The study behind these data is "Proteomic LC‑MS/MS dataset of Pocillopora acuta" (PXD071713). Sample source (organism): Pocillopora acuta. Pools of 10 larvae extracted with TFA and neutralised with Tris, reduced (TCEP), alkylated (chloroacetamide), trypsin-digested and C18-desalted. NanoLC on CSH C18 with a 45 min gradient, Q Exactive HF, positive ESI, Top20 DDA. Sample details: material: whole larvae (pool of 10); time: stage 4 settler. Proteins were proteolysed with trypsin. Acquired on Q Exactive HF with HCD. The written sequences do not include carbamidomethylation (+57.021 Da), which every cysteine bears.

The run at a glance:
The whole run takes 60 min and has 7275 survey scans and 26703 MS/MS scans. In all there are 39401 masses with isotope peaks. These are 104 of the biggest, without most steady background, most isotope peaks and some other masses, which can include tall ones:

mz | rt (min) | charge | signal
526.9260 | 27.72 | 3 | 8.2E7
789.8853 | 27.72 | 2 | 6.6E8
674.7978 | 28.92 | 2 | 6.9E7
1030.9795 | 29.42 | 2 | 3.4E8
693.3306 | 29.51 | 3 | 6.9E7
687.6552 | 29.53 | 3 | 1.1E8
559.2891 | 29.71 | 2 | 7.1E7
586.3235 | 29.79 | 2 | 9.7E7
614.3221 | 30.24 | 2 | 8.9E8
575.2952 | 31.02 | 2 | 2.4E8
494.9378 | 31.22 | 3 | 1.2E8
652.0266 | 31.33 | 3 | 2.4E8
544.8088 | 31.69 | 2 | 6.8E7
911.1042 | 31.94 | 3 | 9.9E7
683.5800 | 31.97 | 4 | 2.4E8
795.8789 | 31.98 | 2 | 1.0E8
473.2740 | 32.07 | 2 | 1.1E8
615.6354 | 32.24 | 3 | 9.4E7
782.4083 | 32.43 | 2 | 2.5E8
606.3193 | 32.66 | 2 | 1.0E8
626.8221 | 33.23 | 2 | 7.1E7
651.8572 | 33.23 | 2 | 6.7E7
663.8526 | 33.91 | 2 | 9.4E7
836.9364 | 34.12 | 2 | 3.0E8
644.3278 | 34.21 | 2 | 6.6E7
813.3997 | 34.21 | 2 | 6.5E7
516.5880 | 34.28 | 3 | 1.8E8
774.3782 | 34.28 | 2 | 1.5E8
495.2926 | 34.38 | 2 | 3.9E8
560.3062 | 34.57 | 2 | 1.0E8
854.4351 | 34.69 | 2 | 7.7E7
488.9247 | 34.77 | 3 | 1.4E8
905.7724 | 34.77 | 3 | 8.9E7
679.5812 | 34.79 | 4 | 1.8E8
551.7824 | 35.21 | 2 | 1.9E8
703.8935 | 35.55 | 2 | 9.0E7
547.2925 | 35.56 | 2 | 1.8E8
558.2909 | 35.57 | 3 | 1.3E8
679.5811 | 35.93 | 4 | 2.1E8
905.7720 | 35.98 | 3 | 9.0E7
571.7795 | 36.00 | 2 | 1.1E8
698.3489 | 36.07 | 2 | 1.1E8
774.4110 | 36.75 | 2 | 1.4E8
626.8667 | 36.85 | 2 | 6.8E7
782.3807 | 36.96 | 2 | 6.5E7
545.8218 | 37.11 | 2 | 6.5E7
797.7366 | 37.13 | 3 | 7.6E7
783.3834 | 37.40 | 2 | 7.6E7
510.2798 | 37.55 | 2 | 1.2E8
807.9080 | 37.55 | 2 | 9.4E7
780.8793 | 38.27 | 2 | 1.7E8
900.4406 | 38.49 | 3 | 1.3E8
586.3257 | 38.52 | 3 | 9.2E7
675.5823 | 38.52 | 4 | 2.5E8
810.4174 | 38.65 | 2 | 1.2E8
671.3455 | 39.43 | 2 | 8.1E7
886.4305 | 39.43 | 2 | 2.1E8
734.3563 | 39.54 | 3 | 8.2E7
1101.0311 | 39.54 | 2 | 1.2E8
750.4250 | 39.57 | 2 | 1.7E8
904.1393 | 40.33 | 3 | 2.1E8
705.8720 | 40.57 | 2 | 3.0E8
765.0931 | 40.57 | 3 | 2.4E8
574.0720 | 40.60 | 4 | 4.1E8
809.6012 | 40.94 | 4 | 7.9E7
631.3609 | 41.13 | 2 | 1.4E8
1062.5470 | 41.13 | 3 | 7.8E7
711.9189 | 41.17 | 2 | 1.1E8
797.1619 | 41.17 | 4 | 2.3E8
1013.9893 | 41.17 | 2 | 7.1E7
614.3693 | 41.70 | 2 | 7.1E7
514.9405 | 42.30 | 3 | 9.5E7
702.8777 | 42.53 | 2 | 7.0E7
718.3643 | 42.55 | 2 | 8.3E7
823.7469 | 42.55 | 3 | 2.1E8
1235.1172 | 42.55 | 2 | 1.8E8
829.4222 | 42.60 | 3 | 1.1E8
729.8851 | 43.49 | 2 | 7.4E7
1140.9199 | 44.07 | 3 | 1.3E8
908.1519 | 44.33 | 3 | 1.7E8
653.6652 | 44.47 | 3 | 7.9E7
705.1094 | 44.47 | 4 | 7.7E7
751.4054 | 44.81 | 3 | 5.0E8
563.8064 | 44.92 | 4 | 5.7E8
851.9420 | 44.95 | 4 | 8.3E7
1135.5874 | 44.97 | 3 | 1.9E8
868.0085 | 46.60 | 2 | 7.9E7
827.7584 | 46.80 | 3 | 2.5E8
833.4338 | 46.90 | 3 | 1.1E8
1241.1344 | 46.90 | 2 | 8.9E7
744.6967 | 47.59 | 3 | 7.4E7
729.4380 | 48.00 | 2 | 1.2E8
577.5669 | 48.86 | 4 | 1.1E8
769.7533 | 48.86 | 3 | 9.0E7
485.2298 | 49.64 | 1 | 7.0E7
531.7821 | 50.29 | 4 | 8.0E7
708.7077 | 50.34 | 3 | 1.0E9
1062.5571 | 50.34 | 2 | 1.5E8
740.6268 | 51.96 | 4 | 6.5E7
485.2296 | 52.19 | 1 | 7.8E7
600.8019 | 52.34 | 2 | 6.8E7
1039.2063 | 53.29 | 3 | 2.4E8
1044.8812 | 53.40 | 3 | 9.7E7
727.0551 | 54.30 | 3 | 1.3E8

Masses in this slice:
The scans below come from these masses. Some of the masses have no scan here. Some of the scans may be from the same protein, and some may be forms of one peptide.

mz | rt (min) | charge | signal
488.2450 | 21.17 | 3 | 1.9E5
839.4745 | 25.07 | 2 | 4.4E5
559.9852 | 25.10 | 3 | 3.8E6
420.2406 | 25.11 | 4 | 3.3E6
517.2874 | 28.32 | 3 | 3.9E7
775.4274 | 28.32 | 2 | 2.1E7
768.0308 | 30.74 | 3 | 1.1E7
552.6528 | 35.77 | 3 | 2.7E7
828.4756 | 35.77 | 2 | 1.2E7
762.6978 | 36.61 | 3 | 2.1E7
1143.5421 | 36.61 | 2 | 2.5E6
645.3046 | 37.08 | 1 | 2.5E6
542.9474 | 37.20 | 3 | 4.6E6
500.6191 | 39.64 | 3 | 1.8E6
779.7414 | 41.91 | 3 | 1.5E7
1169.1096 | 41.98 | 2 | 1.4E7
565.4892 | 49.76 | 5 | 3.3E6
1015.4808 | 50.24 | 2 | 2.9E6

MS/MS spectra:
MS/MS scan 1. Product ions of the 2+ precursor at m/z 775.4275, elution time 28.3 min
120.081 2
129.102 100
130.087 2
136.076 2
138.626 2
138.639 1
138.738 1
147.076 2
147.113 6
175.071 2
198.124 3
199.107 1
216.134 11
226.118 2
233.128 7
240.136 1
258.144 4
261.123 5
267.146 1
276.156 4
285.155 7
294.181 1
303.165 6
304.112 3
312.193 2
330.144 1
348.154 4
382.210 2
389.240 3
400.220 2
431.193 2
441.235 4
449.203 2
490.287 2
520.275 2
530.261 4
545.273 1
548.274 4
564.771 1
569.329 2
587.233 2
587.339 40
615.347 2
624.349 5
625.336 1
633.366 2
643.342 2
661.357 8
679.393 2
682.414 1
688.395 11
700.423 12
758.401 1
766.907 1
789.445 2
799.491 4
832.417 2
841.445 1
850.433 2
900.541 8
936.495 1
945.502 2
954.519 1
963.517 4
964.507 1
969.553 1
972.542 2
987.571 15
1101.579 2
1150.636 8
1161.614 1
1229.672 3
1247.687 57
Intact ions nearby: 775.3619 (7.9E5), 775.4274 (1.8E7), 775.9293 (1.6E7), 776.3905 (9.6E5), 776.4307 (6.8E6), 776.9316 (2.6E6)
Top candidate: SSKPYSTVLPTLEK (0.99)
Protein: VWFA domain-containing protein (PMEA_00009234, A0AAU9WQ06, Pocillopora meandrina)
Peaks accounted for:
y1: 147.113
y2: 276.156
y3: 389.240
y4: 490.287
y5: 587.339
y6: 700.423
y7: 799.491
y8: 900.541
y9: 987.571
y10: 1150.636
y11: 1247.687
y11++: 624.349
y12++: 688.395
b2: 175.071
b3: 303.165
b4: 400.220
b8: 850.433
b9: 963.517
b11: 1161.614
y1-H2O: 129.102
y1-NH3: 130.087
y2-H2O: 258.144
y5-H2O: 569.329
y6-H2O: 682.414
y9-H2O: 969.553
y11-H2O: 1229.672
y11-H2O++: 615.347
y12-H2O++: 679.393
b3-H2O: 285.155
b4-H2O: 382.210
b5-H2O: 545.273
b8-H2O: 832.417
b9-H2O: 945.502
a2: 147.076
p-NH3++: 766.907
internal SK-H2O: 198.124
internal PT: 199.107
internal SK: 216.134
internal PY-CO: 233.128
internal PY: 261.123
internal LPT-H2O: 294.181
internal LPT: 312.193
internal PYS-H2O: 330.144
internal PYS: 348.154
internal PTLE: 441.235
internal PYST: 449.203
internal PYSTV: 548.274
internal PYSTVL: 661.357
Y immonium: 136.076

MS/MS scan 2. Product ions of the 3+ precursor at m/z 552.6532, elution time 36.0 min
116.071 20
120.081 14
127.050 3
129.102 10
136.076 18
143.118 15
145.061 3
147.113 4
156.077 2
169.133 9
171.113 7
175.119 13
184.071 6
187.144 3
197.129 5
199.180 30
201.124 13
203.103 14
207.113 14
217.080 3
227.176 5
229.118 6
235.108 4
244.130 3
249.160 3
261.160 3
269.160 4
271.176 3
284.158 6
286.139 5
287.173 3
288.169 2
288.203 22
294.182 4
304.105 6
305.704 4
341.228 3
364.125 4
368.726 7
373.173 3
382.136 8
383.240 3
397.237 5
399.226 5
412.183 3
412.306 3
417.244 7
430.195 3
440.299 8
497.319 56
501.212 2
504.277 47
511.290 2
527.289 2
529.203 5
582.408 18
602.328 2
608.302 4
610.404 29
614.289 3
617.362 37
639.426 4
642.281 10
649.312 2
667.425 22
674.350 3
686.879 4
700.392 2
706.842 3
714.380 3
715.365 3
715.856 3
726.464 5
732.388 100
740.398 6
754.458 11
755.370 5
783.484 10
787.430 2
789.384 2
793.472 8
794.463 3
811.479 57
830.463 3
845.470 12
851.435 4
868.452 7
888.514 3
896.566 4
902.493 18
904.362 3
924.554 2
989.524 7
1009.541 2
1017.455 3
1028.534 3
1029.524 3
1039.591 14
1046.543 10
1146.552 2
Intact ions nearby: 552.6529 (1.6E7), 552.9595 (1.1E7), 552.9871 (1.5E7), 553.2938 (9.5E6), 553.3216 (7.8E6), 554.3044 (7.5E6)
Top candidate: RIAVGIGSGIDISELR (0.99)
Protein: VWFA domain-containing protein (PMEA_00009234, A0AAU9WQ06, Pocillopora meandrina)
Peaks accounted for:
y1: 175.119
y2: 288.203
y3: 417.244
y4: 504.277
y5: 617.362
y6: 732.388
y7: 845.470
y8: 902.493
y9: 989.524
y10: 1046.543
b3: 341.228
b4: 440.299
b5: 497.319
b5++: 249.160
b6: 610.404
b6++: 305.704
b7: 667.425
b8: 754.458
b9: 811.479
b10: 924.554
b11: 1039.591
y2-NH3: 271.176
y4-NH3++: 244.130
y6-H2O: 714.380
y6-NH3: 715.365
y10-H2O: 1028.534
y10-NH3: 1029.524
b8-H2O++: 368.726
b9-H2O: 793.472
b9-H2O++: 397.237
b11-H2O++: 511.290
a4: 412.306
a6: 582.408
a7: 639.426
a8: 726.464
a9: 783.484
a10: 896.566
internal GS-H2O: 127.050
internal AV-CO: 143.118
internal GS: 145.061
internal AV: 171.113
internal IS: 201.124
internal SE: 217.080
internal ID: 229.118
internal GID: 286.139
internal SGID: 373.173
internal GIDI: 399.226

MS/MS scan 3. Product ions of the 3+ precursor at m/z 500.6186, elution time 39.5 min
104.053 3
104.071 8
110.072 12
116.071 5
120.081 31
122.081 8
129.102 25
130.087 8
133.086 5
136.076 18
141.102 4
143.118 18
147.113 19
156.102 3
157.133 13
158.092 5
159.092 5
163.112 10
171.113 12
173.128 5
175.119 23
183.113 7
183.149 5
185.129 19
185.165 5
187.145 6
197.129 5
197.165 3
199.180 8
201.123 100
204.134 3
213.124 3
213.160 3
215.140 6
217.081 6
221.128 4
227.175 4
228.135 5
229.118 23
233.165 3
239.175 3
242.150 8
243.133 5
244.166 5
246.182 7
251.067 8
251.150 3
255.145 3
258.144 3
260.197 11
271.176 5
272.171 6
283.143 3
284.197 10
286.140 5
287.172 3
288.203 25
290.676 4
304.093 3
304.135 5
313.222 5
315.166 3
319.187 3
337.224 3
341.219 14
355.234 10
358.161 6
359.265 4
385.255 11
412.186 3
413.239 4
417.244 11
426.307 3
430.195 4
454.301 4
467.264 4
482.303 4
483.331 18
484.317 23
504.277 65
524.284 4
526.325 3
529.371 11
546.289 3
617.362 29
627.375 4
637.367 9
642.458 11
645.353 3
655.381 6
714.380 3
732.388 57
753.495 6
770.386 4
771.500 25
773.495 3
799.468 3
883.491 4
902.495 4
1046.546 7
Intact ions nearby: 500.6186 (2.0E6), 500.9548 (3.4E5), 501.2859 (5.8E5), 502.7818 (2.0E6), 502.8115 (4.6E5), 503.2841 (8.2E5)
Against scan 2, this peptide measures about 156.10 Da lighter. Recurring here: scan 2's y1, y2, y3, y4, y5, y6, y8 and y10. Shifted by that mass: scan 2's b3 to 185.129 (b2 here), b4 to 284.197 (b3 here), b5 to 341.219 (b4 here), b6 to 454.301 (b5 here), b9 to 655.381 (b8 here).
Top candidate: IAVGIGSGIDISELR (0.99)
Protein: VWFA domain-containing protein (PMEA_00009234, A0AAU9WQ06, Pocillopora meandrina)
Peaks accounted for:
y1: 175.119
y2: 288.203
y3: 417.244
y4: 504.277
y5: 617.362
y6: 732.388
y8: 902.495
y10: 1046.546
b2: 185.129
b3: 284.197
b4: 341.219
b5: 454.301
b8: 655.381
b10: 883.491
y1-NH3: 158.092
y2-NH3: 271.176
y6-H2O: 714.380
b8-H2O: 637.367
a2: 157.133
a4: 313.222
a5: 426.307
internal AVG: 228.135
internal IGS: 258.144
internal GID: 286.140
internal GIGS: 315.166

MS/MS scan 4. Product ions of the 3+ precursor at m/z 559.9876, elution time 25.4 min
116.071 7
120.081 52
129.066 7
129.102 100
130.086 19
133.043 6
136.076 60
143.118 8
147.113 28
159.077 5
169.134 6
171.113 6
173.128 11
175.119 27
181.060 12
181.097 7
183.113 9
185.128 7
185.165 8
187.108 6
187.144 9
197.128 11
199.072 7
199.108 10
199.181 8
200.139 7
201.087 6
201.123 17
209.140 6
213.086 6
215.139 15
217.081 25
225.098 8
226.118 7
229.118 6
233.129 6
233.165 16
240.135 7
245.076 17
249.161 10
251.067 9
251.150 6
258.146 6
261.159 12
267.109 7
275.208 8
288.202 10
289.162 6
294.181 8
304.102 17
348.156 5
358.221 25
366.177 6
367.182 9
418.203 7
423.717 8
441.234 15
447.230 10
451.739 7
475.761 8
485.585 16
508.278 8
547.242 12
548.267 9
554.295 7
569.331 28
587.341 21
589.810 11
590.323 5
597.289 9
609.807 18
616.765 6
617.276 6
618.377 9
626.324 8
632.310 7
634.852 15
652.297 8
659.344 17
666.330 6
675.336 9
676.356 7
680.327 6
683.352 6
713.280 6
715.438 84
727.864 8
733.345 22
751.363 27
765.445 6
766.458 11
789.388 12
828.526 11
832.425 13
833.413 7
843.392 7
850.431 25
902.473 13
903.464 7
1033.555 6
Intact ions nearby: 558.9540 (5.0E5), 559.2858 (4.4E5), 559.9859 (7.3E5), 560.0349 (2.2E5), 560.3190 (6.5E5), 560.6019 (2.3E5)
Against scan 1, this peptide measures about 128.10 Da heavier. Recurring here: scan 1's b8 and y1. Shifted by that mass: that scan's y4 to 618.377 (y5 here), y5 to 715.438 (y6 here), y6 to 828.526 (y7 here).
Top candidate: SSKPYSTVLPTLEKK (0.90)
Protein: VWFA domain-containing protein (PMEA_00009234, A0AAU9WQ06, Pocillopora meandrina)
Peaks accounted for:
y1: 147.113
y2: 275.208
y5: 618.377
y6: 715.438
y6++: 358.221
y7: 828.526
b7: 751.363
b8: 850.431
y1-H2O: 129.102
y1-NH3: 130.086
b6-H2O: 632.310
b7-H2O: 733.345
b7-H2O++: 367.182
b8-H2O: 832.425
b8-NH3: 833.413
internal PYS: 348.156
internal PTLE: 441.234
internal PTLEK: 569.331
Y immonium: 136.076

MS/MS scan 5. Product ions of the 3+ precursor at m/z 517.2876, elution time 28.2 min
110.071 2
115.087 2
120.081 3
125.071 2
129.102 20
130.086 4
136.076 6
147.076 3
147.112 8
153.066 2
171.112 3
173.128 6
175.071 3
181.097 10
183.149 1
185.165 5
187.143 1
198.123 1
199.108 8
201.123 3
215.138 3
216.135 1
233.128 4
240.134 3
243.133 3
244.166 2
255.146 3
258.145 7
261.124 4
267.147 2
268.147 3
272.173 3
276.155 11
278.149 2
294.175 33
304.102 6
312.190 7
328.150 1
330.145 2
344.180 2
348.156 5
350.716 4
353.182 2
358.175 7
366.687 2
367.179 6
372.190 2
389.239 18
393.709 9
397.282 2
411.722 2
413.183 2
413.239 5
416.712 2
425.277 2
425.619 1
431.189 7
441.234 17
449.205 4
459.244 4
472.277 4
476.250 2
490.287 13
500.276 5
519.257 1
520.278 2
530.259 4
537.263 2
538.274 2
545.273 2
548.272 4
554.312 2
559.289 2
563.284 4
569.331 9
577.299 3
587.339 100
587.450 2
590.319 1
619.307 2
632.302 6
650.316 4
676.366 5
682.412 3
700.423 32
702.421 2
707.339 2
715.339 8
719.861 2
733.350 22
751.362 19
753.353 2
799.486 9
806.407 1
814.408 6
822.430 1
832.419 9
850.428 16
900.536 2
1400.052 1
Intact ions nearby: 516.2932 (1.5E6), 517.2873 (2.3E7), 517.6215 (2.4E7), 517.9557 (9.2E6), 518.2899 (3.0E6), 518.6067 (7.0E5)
Same neutral mass as scan 1, in a different charge state and at about the same time. Recurring here: scan 1's y1, y2, y3, y4, y5, y6, y7 and y8.
Top candidate: SSKPYSTVLPTLEK (0.99)
Protein: VWFA domain-containing protein (PMEA_00009234, A0AAU9WQ06, Pocillopora meandrina)
Peaks accounted for:
y1: 147.112
y2: 276.155
y3: 389.239
y4: 490.287
y5: 587.339
y5++: 294.175
y6: 700.423
y6++: 350.716
y7: 799.486
y8: 900.536
b2: 175.071
b5: 563.284
b6: 650.316
b7: 751.362
b8: 850.428
y1-H2O: 129.102
y1-NH3: 130.086
y2-H2O: 258.145
y4-H2O: 472.277
y5-H2O: 569.331
y6-H2O: 682.412
b5-H2O: 545.273
b6-H2O: 632.302
b7-H2O: 733.350
b7-H2O++: 367.179
b8-H2O: 832.419
b8-H2O++: 416.712
a2: 147.076
a8: 822.430
internal PT-CO: 171.112
internal TV-CO: 173.128
internal PT-H2O: 181.097
internal TL-CO: 187.143
internal SK-H2O: 198.123
internal PT: 199.108
internal TV: 201.123
internal TL: 215.138
internal SK: 216.135
internal PY-CO: 233.128
internal LE: 243.133
internal PY: 261.124
internal LPT: 312.190
internal PYS-H2O: 330.145
internal TLE: 344.180
internal PYS: 348.156
internal LPTL: 425.277
internal PTLE: 441.234
internal PYST: 449.205
internal SKPY: 476.250
internal PYSTV: 548.272
Y immonium: 136.076

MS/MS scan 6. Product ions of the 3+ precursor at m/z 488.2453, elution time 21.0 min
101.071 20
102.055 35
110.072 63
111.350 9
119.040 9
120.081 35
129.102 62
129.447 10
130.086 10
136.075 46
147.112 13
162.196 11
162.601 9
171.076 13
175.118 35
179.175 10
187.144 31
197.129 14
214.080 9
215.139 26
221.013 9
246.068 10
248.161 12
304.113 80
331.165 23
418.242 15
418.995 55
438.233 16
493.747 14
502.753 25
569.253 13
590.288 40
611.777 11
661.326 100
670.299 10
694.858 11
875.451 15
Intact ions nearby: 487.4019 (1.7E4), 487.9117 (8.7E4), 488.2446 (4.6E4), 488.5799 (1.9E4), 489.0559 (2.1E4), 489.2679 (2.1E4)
Top candidate: QSELETIAGDKDR selected as M+1 (0.99)
Protein: VWFA domain-containing protein (PMEA_00009234, A0AAU9WQ06, Pocillopora meandrina)
Peaks accounted for:
y1: 175.118
y3: 418.242
y5: 590.288
y6: 661.326
y6++: 331.165
y8: 875.451
y8++: 438.233
y9++: 502.753
y9-H2O++: 493.747
b5-H2O: 569.253
b6-H2O: 670.299
a1: 101.071
E immonium: 102.055

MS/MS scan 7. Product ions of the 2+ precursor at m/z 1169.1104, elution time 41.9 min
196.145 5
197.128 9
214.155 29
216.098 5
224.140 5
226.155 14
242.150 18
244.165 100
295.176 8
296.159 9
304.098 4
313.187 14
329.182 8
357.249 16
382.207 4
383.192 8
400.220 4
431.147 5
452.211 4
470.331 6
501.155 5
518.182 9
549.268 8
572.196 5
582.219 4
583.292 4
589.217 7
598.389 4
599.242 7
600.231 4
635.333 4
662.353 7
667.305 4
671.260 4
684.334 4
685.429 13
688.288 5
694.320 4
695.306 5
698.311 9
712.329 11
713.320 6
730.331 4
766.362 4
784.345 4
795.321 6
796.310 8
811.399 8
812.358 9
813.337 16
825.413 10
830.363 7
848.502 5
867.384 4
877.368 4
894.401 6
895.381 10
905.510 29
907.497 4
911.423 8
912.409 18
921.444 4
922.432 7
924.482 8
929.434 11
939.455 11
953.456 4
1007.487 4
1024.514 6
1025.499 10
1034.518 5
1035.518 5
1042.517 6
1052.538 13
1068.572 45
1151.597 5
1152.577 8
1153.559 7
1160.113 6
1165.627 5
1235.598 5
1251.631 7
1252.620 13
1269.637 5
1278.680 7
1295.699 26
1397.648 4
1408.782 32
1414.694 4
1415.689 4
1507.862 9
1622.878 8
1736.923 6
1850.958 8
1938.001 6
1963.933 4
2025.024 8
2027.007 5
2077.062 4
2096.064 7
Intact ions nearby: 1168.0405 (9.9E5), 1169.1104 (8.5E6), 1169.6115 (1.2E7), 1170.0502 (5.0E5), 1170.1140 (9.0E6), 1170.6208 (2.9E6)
Top candidate: QIASSNNDVLQVYGYSQLIPK (0.99)
Protein: VWFA domain-containing protein (PMEA_00009234, A0AAU9WQ06, Pocillopora meandrina)
Peaks accounted for:
y2: 244.165
y3: 357.249
y4: 470.331
y5: 598.389
y6: 685.429
y8: 905.510
y9: 1068.572
y11: 1295.699
y12: 1408.782
y13: 1507.862
y14: 1622.878
y15: 1736.923
y16: 1850.958
y17: 1938.001
y18: 2025.024
y19: 2096.064
b2: 242.150
b3: 313.187
b4: 400.220
b8: 830.363
b9: 929.434
b10: 1042.517
b12: 1269.637
y2-H2O: 226.155
y11-NH3: 1278.680
b2-H2O: 224.140
b3-H2O: 295.176
b3-NH3: 296.159
b4-H2O: 382.207
b4-NH3: 383.192
b7-NH3: 698.311
b8-H2O: 812.358
b8-NH3: 813.337
b9-H2O: 911.423
b9-NH3: 912.409
b10-H2O: 1024.514
b10-NH3: 1025.499
b11-NH3: 1153.559
b12-H2O: 1251.631
b12-NH3: 1252.620
b13-H2O: 1414.694
b13-NH3: 1415.689
b18-NH3: 1963.933
a2: 214.155
p-H2O++: 1160.113
internal SQ: 216.098
internal SQL: 329.182

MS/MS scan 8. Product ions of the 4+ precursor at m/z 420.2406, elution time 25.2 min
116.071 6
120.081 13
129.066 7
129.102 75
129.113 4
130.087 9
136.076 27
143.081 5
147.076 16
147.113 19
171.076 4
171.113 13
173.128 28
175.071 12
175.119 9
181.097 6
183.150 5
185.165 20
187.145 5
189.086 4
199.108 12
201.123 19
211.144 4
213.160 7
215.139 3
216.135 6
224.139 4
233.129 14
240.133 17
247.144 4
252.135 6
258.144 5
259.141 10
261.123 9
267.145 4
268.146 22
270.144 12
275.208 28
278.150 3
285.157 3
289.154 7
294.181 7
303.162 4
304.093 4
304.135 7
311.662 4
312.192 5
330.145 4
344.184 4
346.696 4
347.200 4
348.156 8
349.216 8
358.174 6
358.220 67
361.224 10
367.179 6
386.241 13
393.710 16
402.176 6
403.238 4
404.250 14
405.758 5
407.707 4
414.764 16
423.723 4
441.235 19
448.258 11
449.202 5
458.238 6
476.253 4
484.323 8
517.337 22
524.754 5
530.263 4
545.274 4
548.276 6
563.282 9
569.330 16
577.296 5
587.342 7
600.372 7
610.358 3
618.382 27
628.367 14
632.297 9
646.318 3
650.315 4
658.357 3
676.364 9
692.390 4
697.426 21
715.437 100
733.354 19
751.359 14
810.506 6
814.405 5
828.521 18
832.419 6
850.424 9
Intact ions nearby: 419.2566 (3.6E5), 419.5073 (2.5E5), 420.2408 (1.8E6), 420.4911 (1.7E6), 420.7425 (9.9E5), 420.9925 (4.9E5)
Same neutral mass as scan 4, in a different charge state and at about the same time. Shared peaks include scan 4's b7, b8, y1, y2, y5, y6, y6++ and y7.
Top candidate: SSKPYSTVLPTLEKK (0.99)
Protein: VWFA domain-containing protein (PMEA_00009234, A0AAU9WQ06, Pocillopora meandrina)
Peaks accounted for:
y1: 147.113
y2: 275.208
y3: 404.250
y4: 517.337
y5: 618.382
y6: 715.437
y6++: 358.220
y7: 828.521
y7++: 414.764
b2: 175.071
b5: 563.282
b6: 650.315
b7: 751.359
b8: 850.424
y1-H2O: 129.102
y1-NH3: 130.087
y3-H2O: 386.241
y5-H2O: 600.372
y6-H2O: 697.426
y6-H2O++: 349.216
y7-H2O: 810.506
y7-H2O++: 405.758
b3-H2O: 285.157
b3-H2O++: 143.081
b5-H2O: 545.274
b7-H2O: 733.354
b7-H2O++: 367.179
b8-H2O: 832.419
a2: 147.076
internal ST-H2O: 171.076
internal PT-CO: 171.113
internal TV-CO: 173.128
internal PT-H2O: 181.097
internal LP-CO: 183.150
internal VL-CO: 185.165
internal TL-CO: 187.145
internal ST: 189.086
internal PT: 199.108
internal TV: 201.123
internal LP: 211.144
internal VL: 213.160
internal TL: 215.139
internal SK: 216.135
internal PY-CO: 233.129
internal EK-H2O: 240.133
internal EK: 258.144
internal PY: 261.123
internal LPT-H2O: 294.181
internal LPT: 312.192
internal PYS-H2O: 330.145
internal TLE: 344.184
internal PYS: 348.156
internal PTLE: 441.235
internal PYST: 449.202
internal SKPY: 476.253
internal PTLEK: 569.330
Y immonium: 136.076

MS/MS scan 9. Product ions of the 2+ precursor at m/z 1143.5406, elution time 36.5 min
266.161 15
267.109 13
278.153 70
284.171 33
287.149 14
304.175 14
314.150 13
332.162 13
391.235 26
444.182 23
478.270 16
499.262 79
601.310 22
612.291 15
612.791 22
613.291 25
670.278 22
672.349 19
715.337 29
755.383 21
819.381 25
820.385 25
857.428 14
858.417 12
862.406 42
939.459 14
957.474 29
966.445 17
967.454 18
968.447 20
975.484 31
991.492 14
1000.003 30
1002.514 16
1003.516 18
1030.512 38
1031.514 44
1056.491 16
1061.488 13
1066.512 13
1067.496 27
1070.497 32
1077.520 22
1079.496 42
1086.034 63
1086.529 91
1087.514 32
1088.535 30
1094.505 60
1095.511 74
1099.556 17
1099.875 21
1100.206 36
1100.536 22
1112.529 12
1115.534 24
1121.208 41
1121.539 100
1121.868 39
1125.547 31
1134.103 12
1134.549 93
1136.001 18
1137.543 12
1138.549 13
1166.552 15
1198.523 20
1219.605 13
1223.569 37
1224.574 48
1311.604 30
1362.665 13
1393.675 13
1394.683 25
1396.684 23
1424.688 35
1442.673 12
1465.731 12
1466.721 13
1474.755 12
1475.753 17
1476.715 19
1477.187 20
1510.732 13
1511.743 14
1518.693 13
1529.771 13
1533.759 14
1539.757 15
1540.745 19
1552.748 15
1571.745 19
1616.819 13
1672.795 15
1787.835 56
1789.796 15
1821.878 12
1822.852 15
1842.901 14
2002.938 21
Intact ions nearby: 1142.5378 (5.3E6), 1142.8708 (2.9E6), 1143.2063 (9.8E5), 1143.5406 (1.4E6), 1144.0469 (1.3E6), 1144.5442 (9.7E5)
Top candidate: N[+0.9840]GDRPESPNVMIIFTDGGTHK (0.95)
Protein: VWFA domain-containing protein (PMEA_00009234, A0AAU9WQ06, Pocillopora meandrina)
Peaks accounted for:
y2: 284.171
y5: 499.262
y7: 715.337
y8: 862.406
y9: 975.484
y11: 1219.605
y14: 1529.771
y15: 1616.819
y17: 1842.901
y18++: 1000.003
y20++: 1086.034
b4: 444.182
b6: 670.278
b10: 1067.496
b11: 1198.523
b12: 1311.604
b13: 1424.688
b14: 1571.745
b15: 1672.795
b16: 1787.835
b19: 2002.938
b20++: 1070.497
y2-H2O: 266.161
y9-H2O: 957.474
y11-H2O++: 601.310
y14-H2O: 1511.743
y18-NH3++: 991.492
y20-NH3++: 1077.520
b20-H2O++: 1061.488
a13: 1396.684
p-H2O++: 1134.549
y20++ M+1: 1086.529

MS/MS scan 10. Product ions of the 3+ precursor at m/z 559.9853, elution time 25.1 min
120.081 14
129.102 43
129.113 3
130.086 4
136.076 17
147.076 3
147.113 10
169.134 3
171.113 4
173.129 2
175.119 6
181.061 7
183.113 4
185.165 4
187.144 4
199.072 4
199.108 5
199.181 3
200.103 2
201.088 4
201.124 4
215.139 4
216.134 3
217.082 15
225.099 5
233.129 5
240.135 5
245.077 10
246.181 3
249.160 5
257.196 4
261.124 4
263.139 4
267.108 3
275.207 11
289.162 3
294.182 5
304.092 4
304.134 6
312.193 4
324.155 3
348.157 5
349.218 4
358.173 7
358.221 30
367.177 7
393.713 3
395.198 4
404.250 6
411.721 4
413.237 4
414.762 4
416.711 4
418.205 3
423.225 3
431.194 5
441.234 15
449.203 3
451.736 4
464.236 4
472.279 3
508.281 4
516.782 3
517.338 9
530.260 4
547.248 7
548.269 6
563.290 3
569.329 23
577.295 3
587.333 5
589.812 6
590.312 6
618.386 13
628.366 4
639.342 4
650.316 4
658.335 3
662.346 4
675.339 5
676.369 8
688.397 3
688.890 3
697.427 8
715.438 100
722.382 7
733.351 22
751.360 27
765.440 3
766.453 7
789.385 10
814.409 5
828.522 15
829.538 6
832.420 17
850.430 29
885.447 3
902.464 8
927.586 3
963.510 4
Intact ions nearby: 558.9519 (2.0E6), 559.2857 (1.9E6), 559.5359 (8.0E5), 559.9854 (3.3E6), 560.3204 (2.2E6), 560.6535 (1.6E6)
The same neutral mass as scan 8, in a different charge state and at about the same time. Recurring here: scan 8's y2, y3, y4, y5, y6, y6++, y7 and y7++.
Top candidate: SSKPYSTVLPTLEKK (0.99)
Protein: VWFA domain-containing protein (PMEA_00009234, A0AAU9WQ06, Pocillopora meandrina)
Peaks accounted for:
y1: 147.113
y2: 275.207
y3: 404.250
y4: 517.338
y5: 618.386
y6: 715.438
y6++: 358.221
y7: 828.522
y7++: 414.762
y8: 927.586
y12++: 688.397
b5: 563.290
b6: 650.316
b7: 751.360
b8: 850.430
b9: 963.510
y1-H2O: 129.102
y1-NH3: 130.086
y2-H2O: 257.196
y6-H2O: 697.427
y6-H2O++: 349.218
b7-H2O: 733.351
b7-H2O++: 367.177
b8-H2O: 832.420
b8-H2O++: 416.711
a2: 147.076
internal PT-CO: 171.113
internal TV-CO: 173.129
internal TV-H2O: 183.113
internal TL-CO: 187.144
internal PT: 199.108
internal TV: 201.124
internal TL: 215.139
internal SK: 216.134
internal PY-CO: 233.129
internal PY: 261.124
internal LPT-H2O: 294.182
internal LPT: 312.193
internal PYS: 348.157
internal PTLE: 441.234
internal PYST: 449.203
internal TLEK: 472.279
internal PYSTV: 548.269
internal PTLEK: 569.329
Y immonium: 136.076

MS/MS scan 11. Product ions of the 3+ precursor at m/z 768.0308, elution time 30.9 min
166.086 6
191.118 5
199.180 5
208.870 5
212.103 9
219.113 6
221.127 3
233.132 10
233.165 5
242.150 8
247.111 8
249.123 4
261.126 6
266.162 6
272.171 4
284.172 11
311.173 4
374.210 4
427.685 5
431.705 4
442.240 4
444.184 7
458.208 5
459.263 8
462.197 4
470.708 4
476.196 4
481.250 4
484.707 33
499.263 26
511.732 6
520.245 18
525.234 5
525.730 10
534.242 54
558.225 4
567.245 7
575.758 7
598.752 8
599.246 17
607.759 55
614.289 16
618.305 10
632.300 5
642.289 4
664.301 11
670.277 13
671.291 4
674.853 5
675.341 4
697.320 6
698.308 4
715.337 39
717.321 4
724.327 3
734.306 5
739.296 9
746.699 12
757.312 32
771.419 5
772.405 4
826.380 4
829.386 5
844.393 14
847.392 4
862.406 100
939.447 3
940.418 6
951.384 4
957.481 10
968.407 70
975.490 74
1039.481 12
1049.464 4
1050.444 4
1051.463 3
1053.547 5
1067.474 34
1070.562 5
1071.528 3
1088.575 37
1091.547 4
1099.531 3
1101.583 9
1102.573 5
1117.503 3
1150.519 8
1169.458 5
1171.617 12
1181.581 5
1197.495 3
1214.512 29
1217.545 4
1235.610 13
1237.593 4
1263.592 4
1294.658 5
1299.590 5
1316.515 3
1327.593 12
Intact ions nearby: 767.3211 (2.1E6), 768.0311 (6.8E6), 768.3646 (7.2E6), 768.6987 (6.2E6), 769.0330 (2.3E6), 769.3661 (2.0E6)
Against scan 9, this peptide measures about 16.00 Da heavier. Recurring here: scan 9's b4, b6, b10, y2, y5, y7, y8 and y9. Moved by the same mass: that scan's b11 to 1214.512, b12 to 1327.593, y11 to 1235.610.
Top candidate: N[+0.9840]GDRPESPNVM[+15.9949]IIFTDGGTHK (0.98)
Protein: VWFA domain-containing protein (PMEA_00009234, A0AAU9WQ06, Pocillopora meandrina)
Peaks accounted for:
y2: 284.172
y4: 442.240
y5: 499.263
y6: 614.289
y7: 715.337
y8: 862.406
y8++: 431.705
y9: 975.490
y10: 1088.575
y11: 1235.610
y11++: 618.305
b4: 444.184
b6: 670.277
b7: 757.312
b8++: 427.685
b9: 968.407
b9++: 484.707
b10: 1067.474
b10++: 534.242
b11: 1214.512
b11++: 607.759
b12: 1327.593
b12++: 664.301
y2-H2O: 266.162
y5-H2O: 481.250
y7-H2O: 697.320
y7-NH3: 698.308
y8-H2O: 844.393
y9-H2O: 957.481
y10-H2O: 1070.562
y11-CH4SO: 1171.617
b7-H2O: 739.296
b9-NH3: 951.384
b9-NH3++: 476.196
b10-H2O: 1049.464
b10-NH3: 1050.444
b10-H2O++: 525.234
b10-NH3++: 525.730
b11-CH4SO: 1150.519
b11-NH3: 1197.495
b11-H2O++: 598.752
b11-NH3++: 599.246
b12-CH4SO: 1263.592
a9: 940.418
a10: 1039.481
p-CH4SO+++: 746.699
internal PN: 212.103
internal FT-CO: 221.127
internal M[+15.9949]I-CO: 233.132
internal VM[+15.9949]: 247.111
internal FT: 249.123
internal M[+15.9949]I: 261.126
internal PNV: 311.173
internal M[+15.9949]II: 374.210
internal PNVM[+15.9949]: 458.208

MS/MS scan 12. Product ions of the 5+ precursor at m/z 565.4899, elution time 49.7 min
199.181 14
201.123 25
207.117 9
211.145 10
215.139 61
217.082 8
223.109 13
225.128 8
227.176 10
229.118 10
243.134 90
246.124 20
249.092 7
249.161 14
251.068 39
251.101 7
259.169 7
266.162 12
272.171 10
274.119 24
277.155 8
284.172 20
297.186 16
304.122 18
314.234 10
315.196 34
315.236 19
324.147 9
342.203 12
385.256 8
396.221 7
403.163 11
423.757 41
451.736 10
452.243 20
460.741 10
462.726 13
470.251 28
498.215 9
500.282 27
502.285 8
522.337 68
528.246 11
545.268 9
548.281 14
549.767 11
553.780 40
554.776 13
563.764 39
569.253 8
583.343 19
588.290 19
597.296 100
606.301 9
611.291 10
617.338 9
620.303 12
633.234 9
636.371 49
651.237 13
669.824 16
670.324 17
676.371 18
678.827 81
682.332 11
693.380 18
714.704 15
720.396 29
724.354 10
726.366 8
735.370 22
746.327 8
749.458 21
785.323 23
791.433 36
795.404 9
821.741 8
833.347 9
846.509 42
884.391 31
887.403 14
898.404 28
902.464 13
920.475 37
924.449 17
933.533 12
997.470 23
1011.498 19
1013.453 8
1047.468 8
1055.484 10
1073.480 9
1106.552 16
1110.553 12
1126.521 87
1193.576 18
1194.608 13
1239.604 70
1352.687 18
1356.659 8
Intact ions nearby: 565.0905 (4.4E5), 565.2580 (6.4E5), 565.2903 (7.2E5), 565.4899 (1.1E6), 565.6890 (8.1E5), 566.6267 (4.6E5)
Top candidate: LEVSEAGTHMAILLYSWEAHLWHK selected as M+2 (0.99)
Protein: VWFA domain-containing protein (PMEA_00009234, A0AAU9WQ06, Pocillopora meandrina)
Peaks accounted for:
y2: 284.172
y3: 470.251
y5: 720.396
y6: 791.433
y6++: 396.221
y7: 920.475
y7++: 460.741
y8: 1106.552
y8++: 553.780
y9: 1193.576
y9++: 597.296
y10: 1356.659
y10++: 678.827
y11++: 735.370
b2: 243.134
b3: 342.203
b9: 924.449
b9++: 462.726
b10: 1055.484
b10++: 528.246
b11: 1126.521
b11++: 563.764
b12: 1239.604
b12++: 620.303
b13: 1352.687
y2-H2O: 266.162
y3-H2O: 452.243
y7-H2O: 902.464
y7-H2O++: 451.736
y8-NH3++: 545.268
y9-H2O++: 588.290
y10-H2O++: 669.824
y11-H2O++: 726.366
a2: 215.139
internal IL-CO: 199.181
internal EV-CO: 201.123
internal SE: 217.082
internal YS-CO: 223.109
internal IL: 227.176
internal EV: 229.118
internal SW-CO: 246.124
internal LY-CO: 249.161
internal YS: 251.101
internal SW: 274.119
internal LY: 277.155
internal WH: 324.147
internal SWE: 403.163
y10-H2O++ M+1: 670.324

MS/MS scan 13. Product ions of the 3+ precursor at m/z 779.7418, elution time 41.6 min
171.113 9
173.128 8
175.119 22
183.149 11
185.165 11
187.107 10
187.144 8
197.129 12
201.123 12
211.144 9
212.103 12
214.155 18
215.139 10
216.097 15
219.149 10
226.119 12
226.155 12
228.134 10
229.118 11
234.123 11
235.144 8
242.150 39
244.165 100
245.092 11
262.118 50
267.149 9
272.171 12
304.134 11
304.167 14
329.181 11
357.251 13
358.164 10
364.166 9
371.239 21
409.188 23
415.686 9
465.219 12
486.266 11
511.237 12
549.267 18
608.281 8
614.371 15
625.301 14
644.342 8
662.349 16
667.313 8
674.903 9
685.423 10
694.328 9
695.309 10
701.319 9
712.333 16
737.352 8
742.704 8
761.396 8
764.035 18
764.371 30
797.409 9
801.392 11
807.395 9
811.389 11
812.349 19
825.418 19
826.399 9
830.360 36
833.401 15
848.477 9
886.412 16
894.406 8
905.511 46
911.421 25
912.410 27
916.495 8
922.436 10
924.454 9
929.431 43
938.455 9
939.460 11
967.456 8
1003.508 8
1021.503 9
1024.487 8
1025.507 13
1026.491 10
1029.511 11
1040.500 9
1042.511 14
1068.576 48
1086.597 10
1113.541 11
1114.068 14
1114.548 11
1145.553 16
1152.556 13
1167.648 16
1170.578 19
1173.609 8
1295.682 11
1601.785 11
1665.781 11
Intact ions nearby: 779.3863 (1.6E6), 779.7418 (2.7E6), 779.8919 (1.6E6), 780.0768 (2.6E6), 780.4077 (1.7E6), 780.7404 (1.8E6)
The same neutral mass as scan 7, in a different charge state and at about the same time. The peaks in common include that scan's b9, b10, y2, y3, y6, y8, y9 and y11.
Top candidate: QIASSNNDVLQVYGYSQLIPK (0.99)
Protein: VWFA domain-containing protein (PMEA_00009234, A0AAU9WQ06, Pocillopora meandrina)
Peaks accounted for:
y2: 244.165
y3: 357.251
y6: 685.423
y7: 848.477
y8: 905.511
y9: 1068.576
y10: 1167.648
y11: 1295.682
b2: 242.150
b8: 830.360
b9: 929.431
b10: 1042.511
b11: 1170.578
y2-H2O: 226.155
b8-H2O: 812.349
b9-H2O: 911.421
b9-NH3: 912.410
b10-H2O: 1024.487
b10-NH3: 1025.507
b11-H2O: 1152.556
a2: 214.155
internal SQL: 329.181

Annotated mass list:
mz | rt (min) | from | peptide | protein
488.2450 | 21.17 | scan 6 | QSELETIAGDKDR selected as M+1 | VWFA domain-containing protein (A0AAU9WQ06)
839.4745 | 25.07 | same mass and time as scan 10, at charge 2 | SSKPYSTVLPTLEKK | VWFA domain-containing protein (A0AAU9WQ06)
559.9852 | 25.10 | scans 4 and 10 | SSKPYSTVLPTLEKK | VWFA domain-containing protein (A0AAU9WQ06)
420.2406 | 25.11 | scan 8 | SSKPYSTVLPTLEKK | VWFA domain-containing protein (A0AAU9WQ06)
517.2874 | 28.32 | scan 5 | SSKPYSTVLPTLEK | VWFA domain-containing protein (A0AAU9WQ06)
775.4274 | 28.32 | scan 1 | SSKPYSTVLPTLEK | VWFA domain-containing protein (A0AAU9WQ06)
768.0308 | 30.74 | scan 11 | N[+0.9840]GDRPESPNVM[+15.9949]IIFTDGGTHK | VWFA domain-containing protein (A0AAU9WQ06)
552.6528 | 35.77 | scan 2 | RIAVGIGSGIDISELR | VWFA domain-containing protein (A0AAU9WQ06)
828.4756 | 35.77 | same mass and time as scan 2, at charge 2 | RIAVGIGSGIDISELR | VWFA domain-containing protein (A0AAU9WQ06)
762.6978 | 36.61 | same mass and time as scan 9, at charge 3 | N[+0.9840]GDRPESPNVMIIFTDGGTHK | VWFA domain-containing protein (A0AAU9WQ06)
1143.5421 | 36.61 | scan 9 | N[+0.9840]GDRPESPNVMIIFTDGGTHK | VWFA domain-containing protein (A0AAU9WQ06)
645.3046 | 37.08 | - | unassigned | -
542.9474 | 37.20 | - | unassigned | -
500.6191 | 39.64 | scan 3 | IAVGIGSGIDISELR | VWFA domain-containing protein (A0AAU9WQ06)
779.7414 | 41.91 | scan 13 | QIASSNNDVLQVYGYSQLIPK | VWFA domain-containing protein (A0AAU9WQ06)
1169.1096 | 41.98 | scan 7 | QIASSNNDVLQVYGYSQLIPK | VWFA domain-containing protein (A0AAU9WQ06)
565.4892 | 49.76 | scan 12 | LEVSEAGTHMAILLYSWEAHLWHK selected as M+2 | VWFA domain-containing protein (A0AAU9WQ06)
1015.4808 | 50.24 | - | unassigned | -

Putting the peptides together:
- Scans 1, 2, 3, 4, 5, 6, 7, 8, 9, 10, 11, 12 and 13: 8 peptides of VWFA domain-containing protein (PMEA_00009234, A0AAU9WQ06, Pocillopora meandrina). These scans cover residues 122-157, 172-184, 593-616 and 763-799 of its 1151 residues.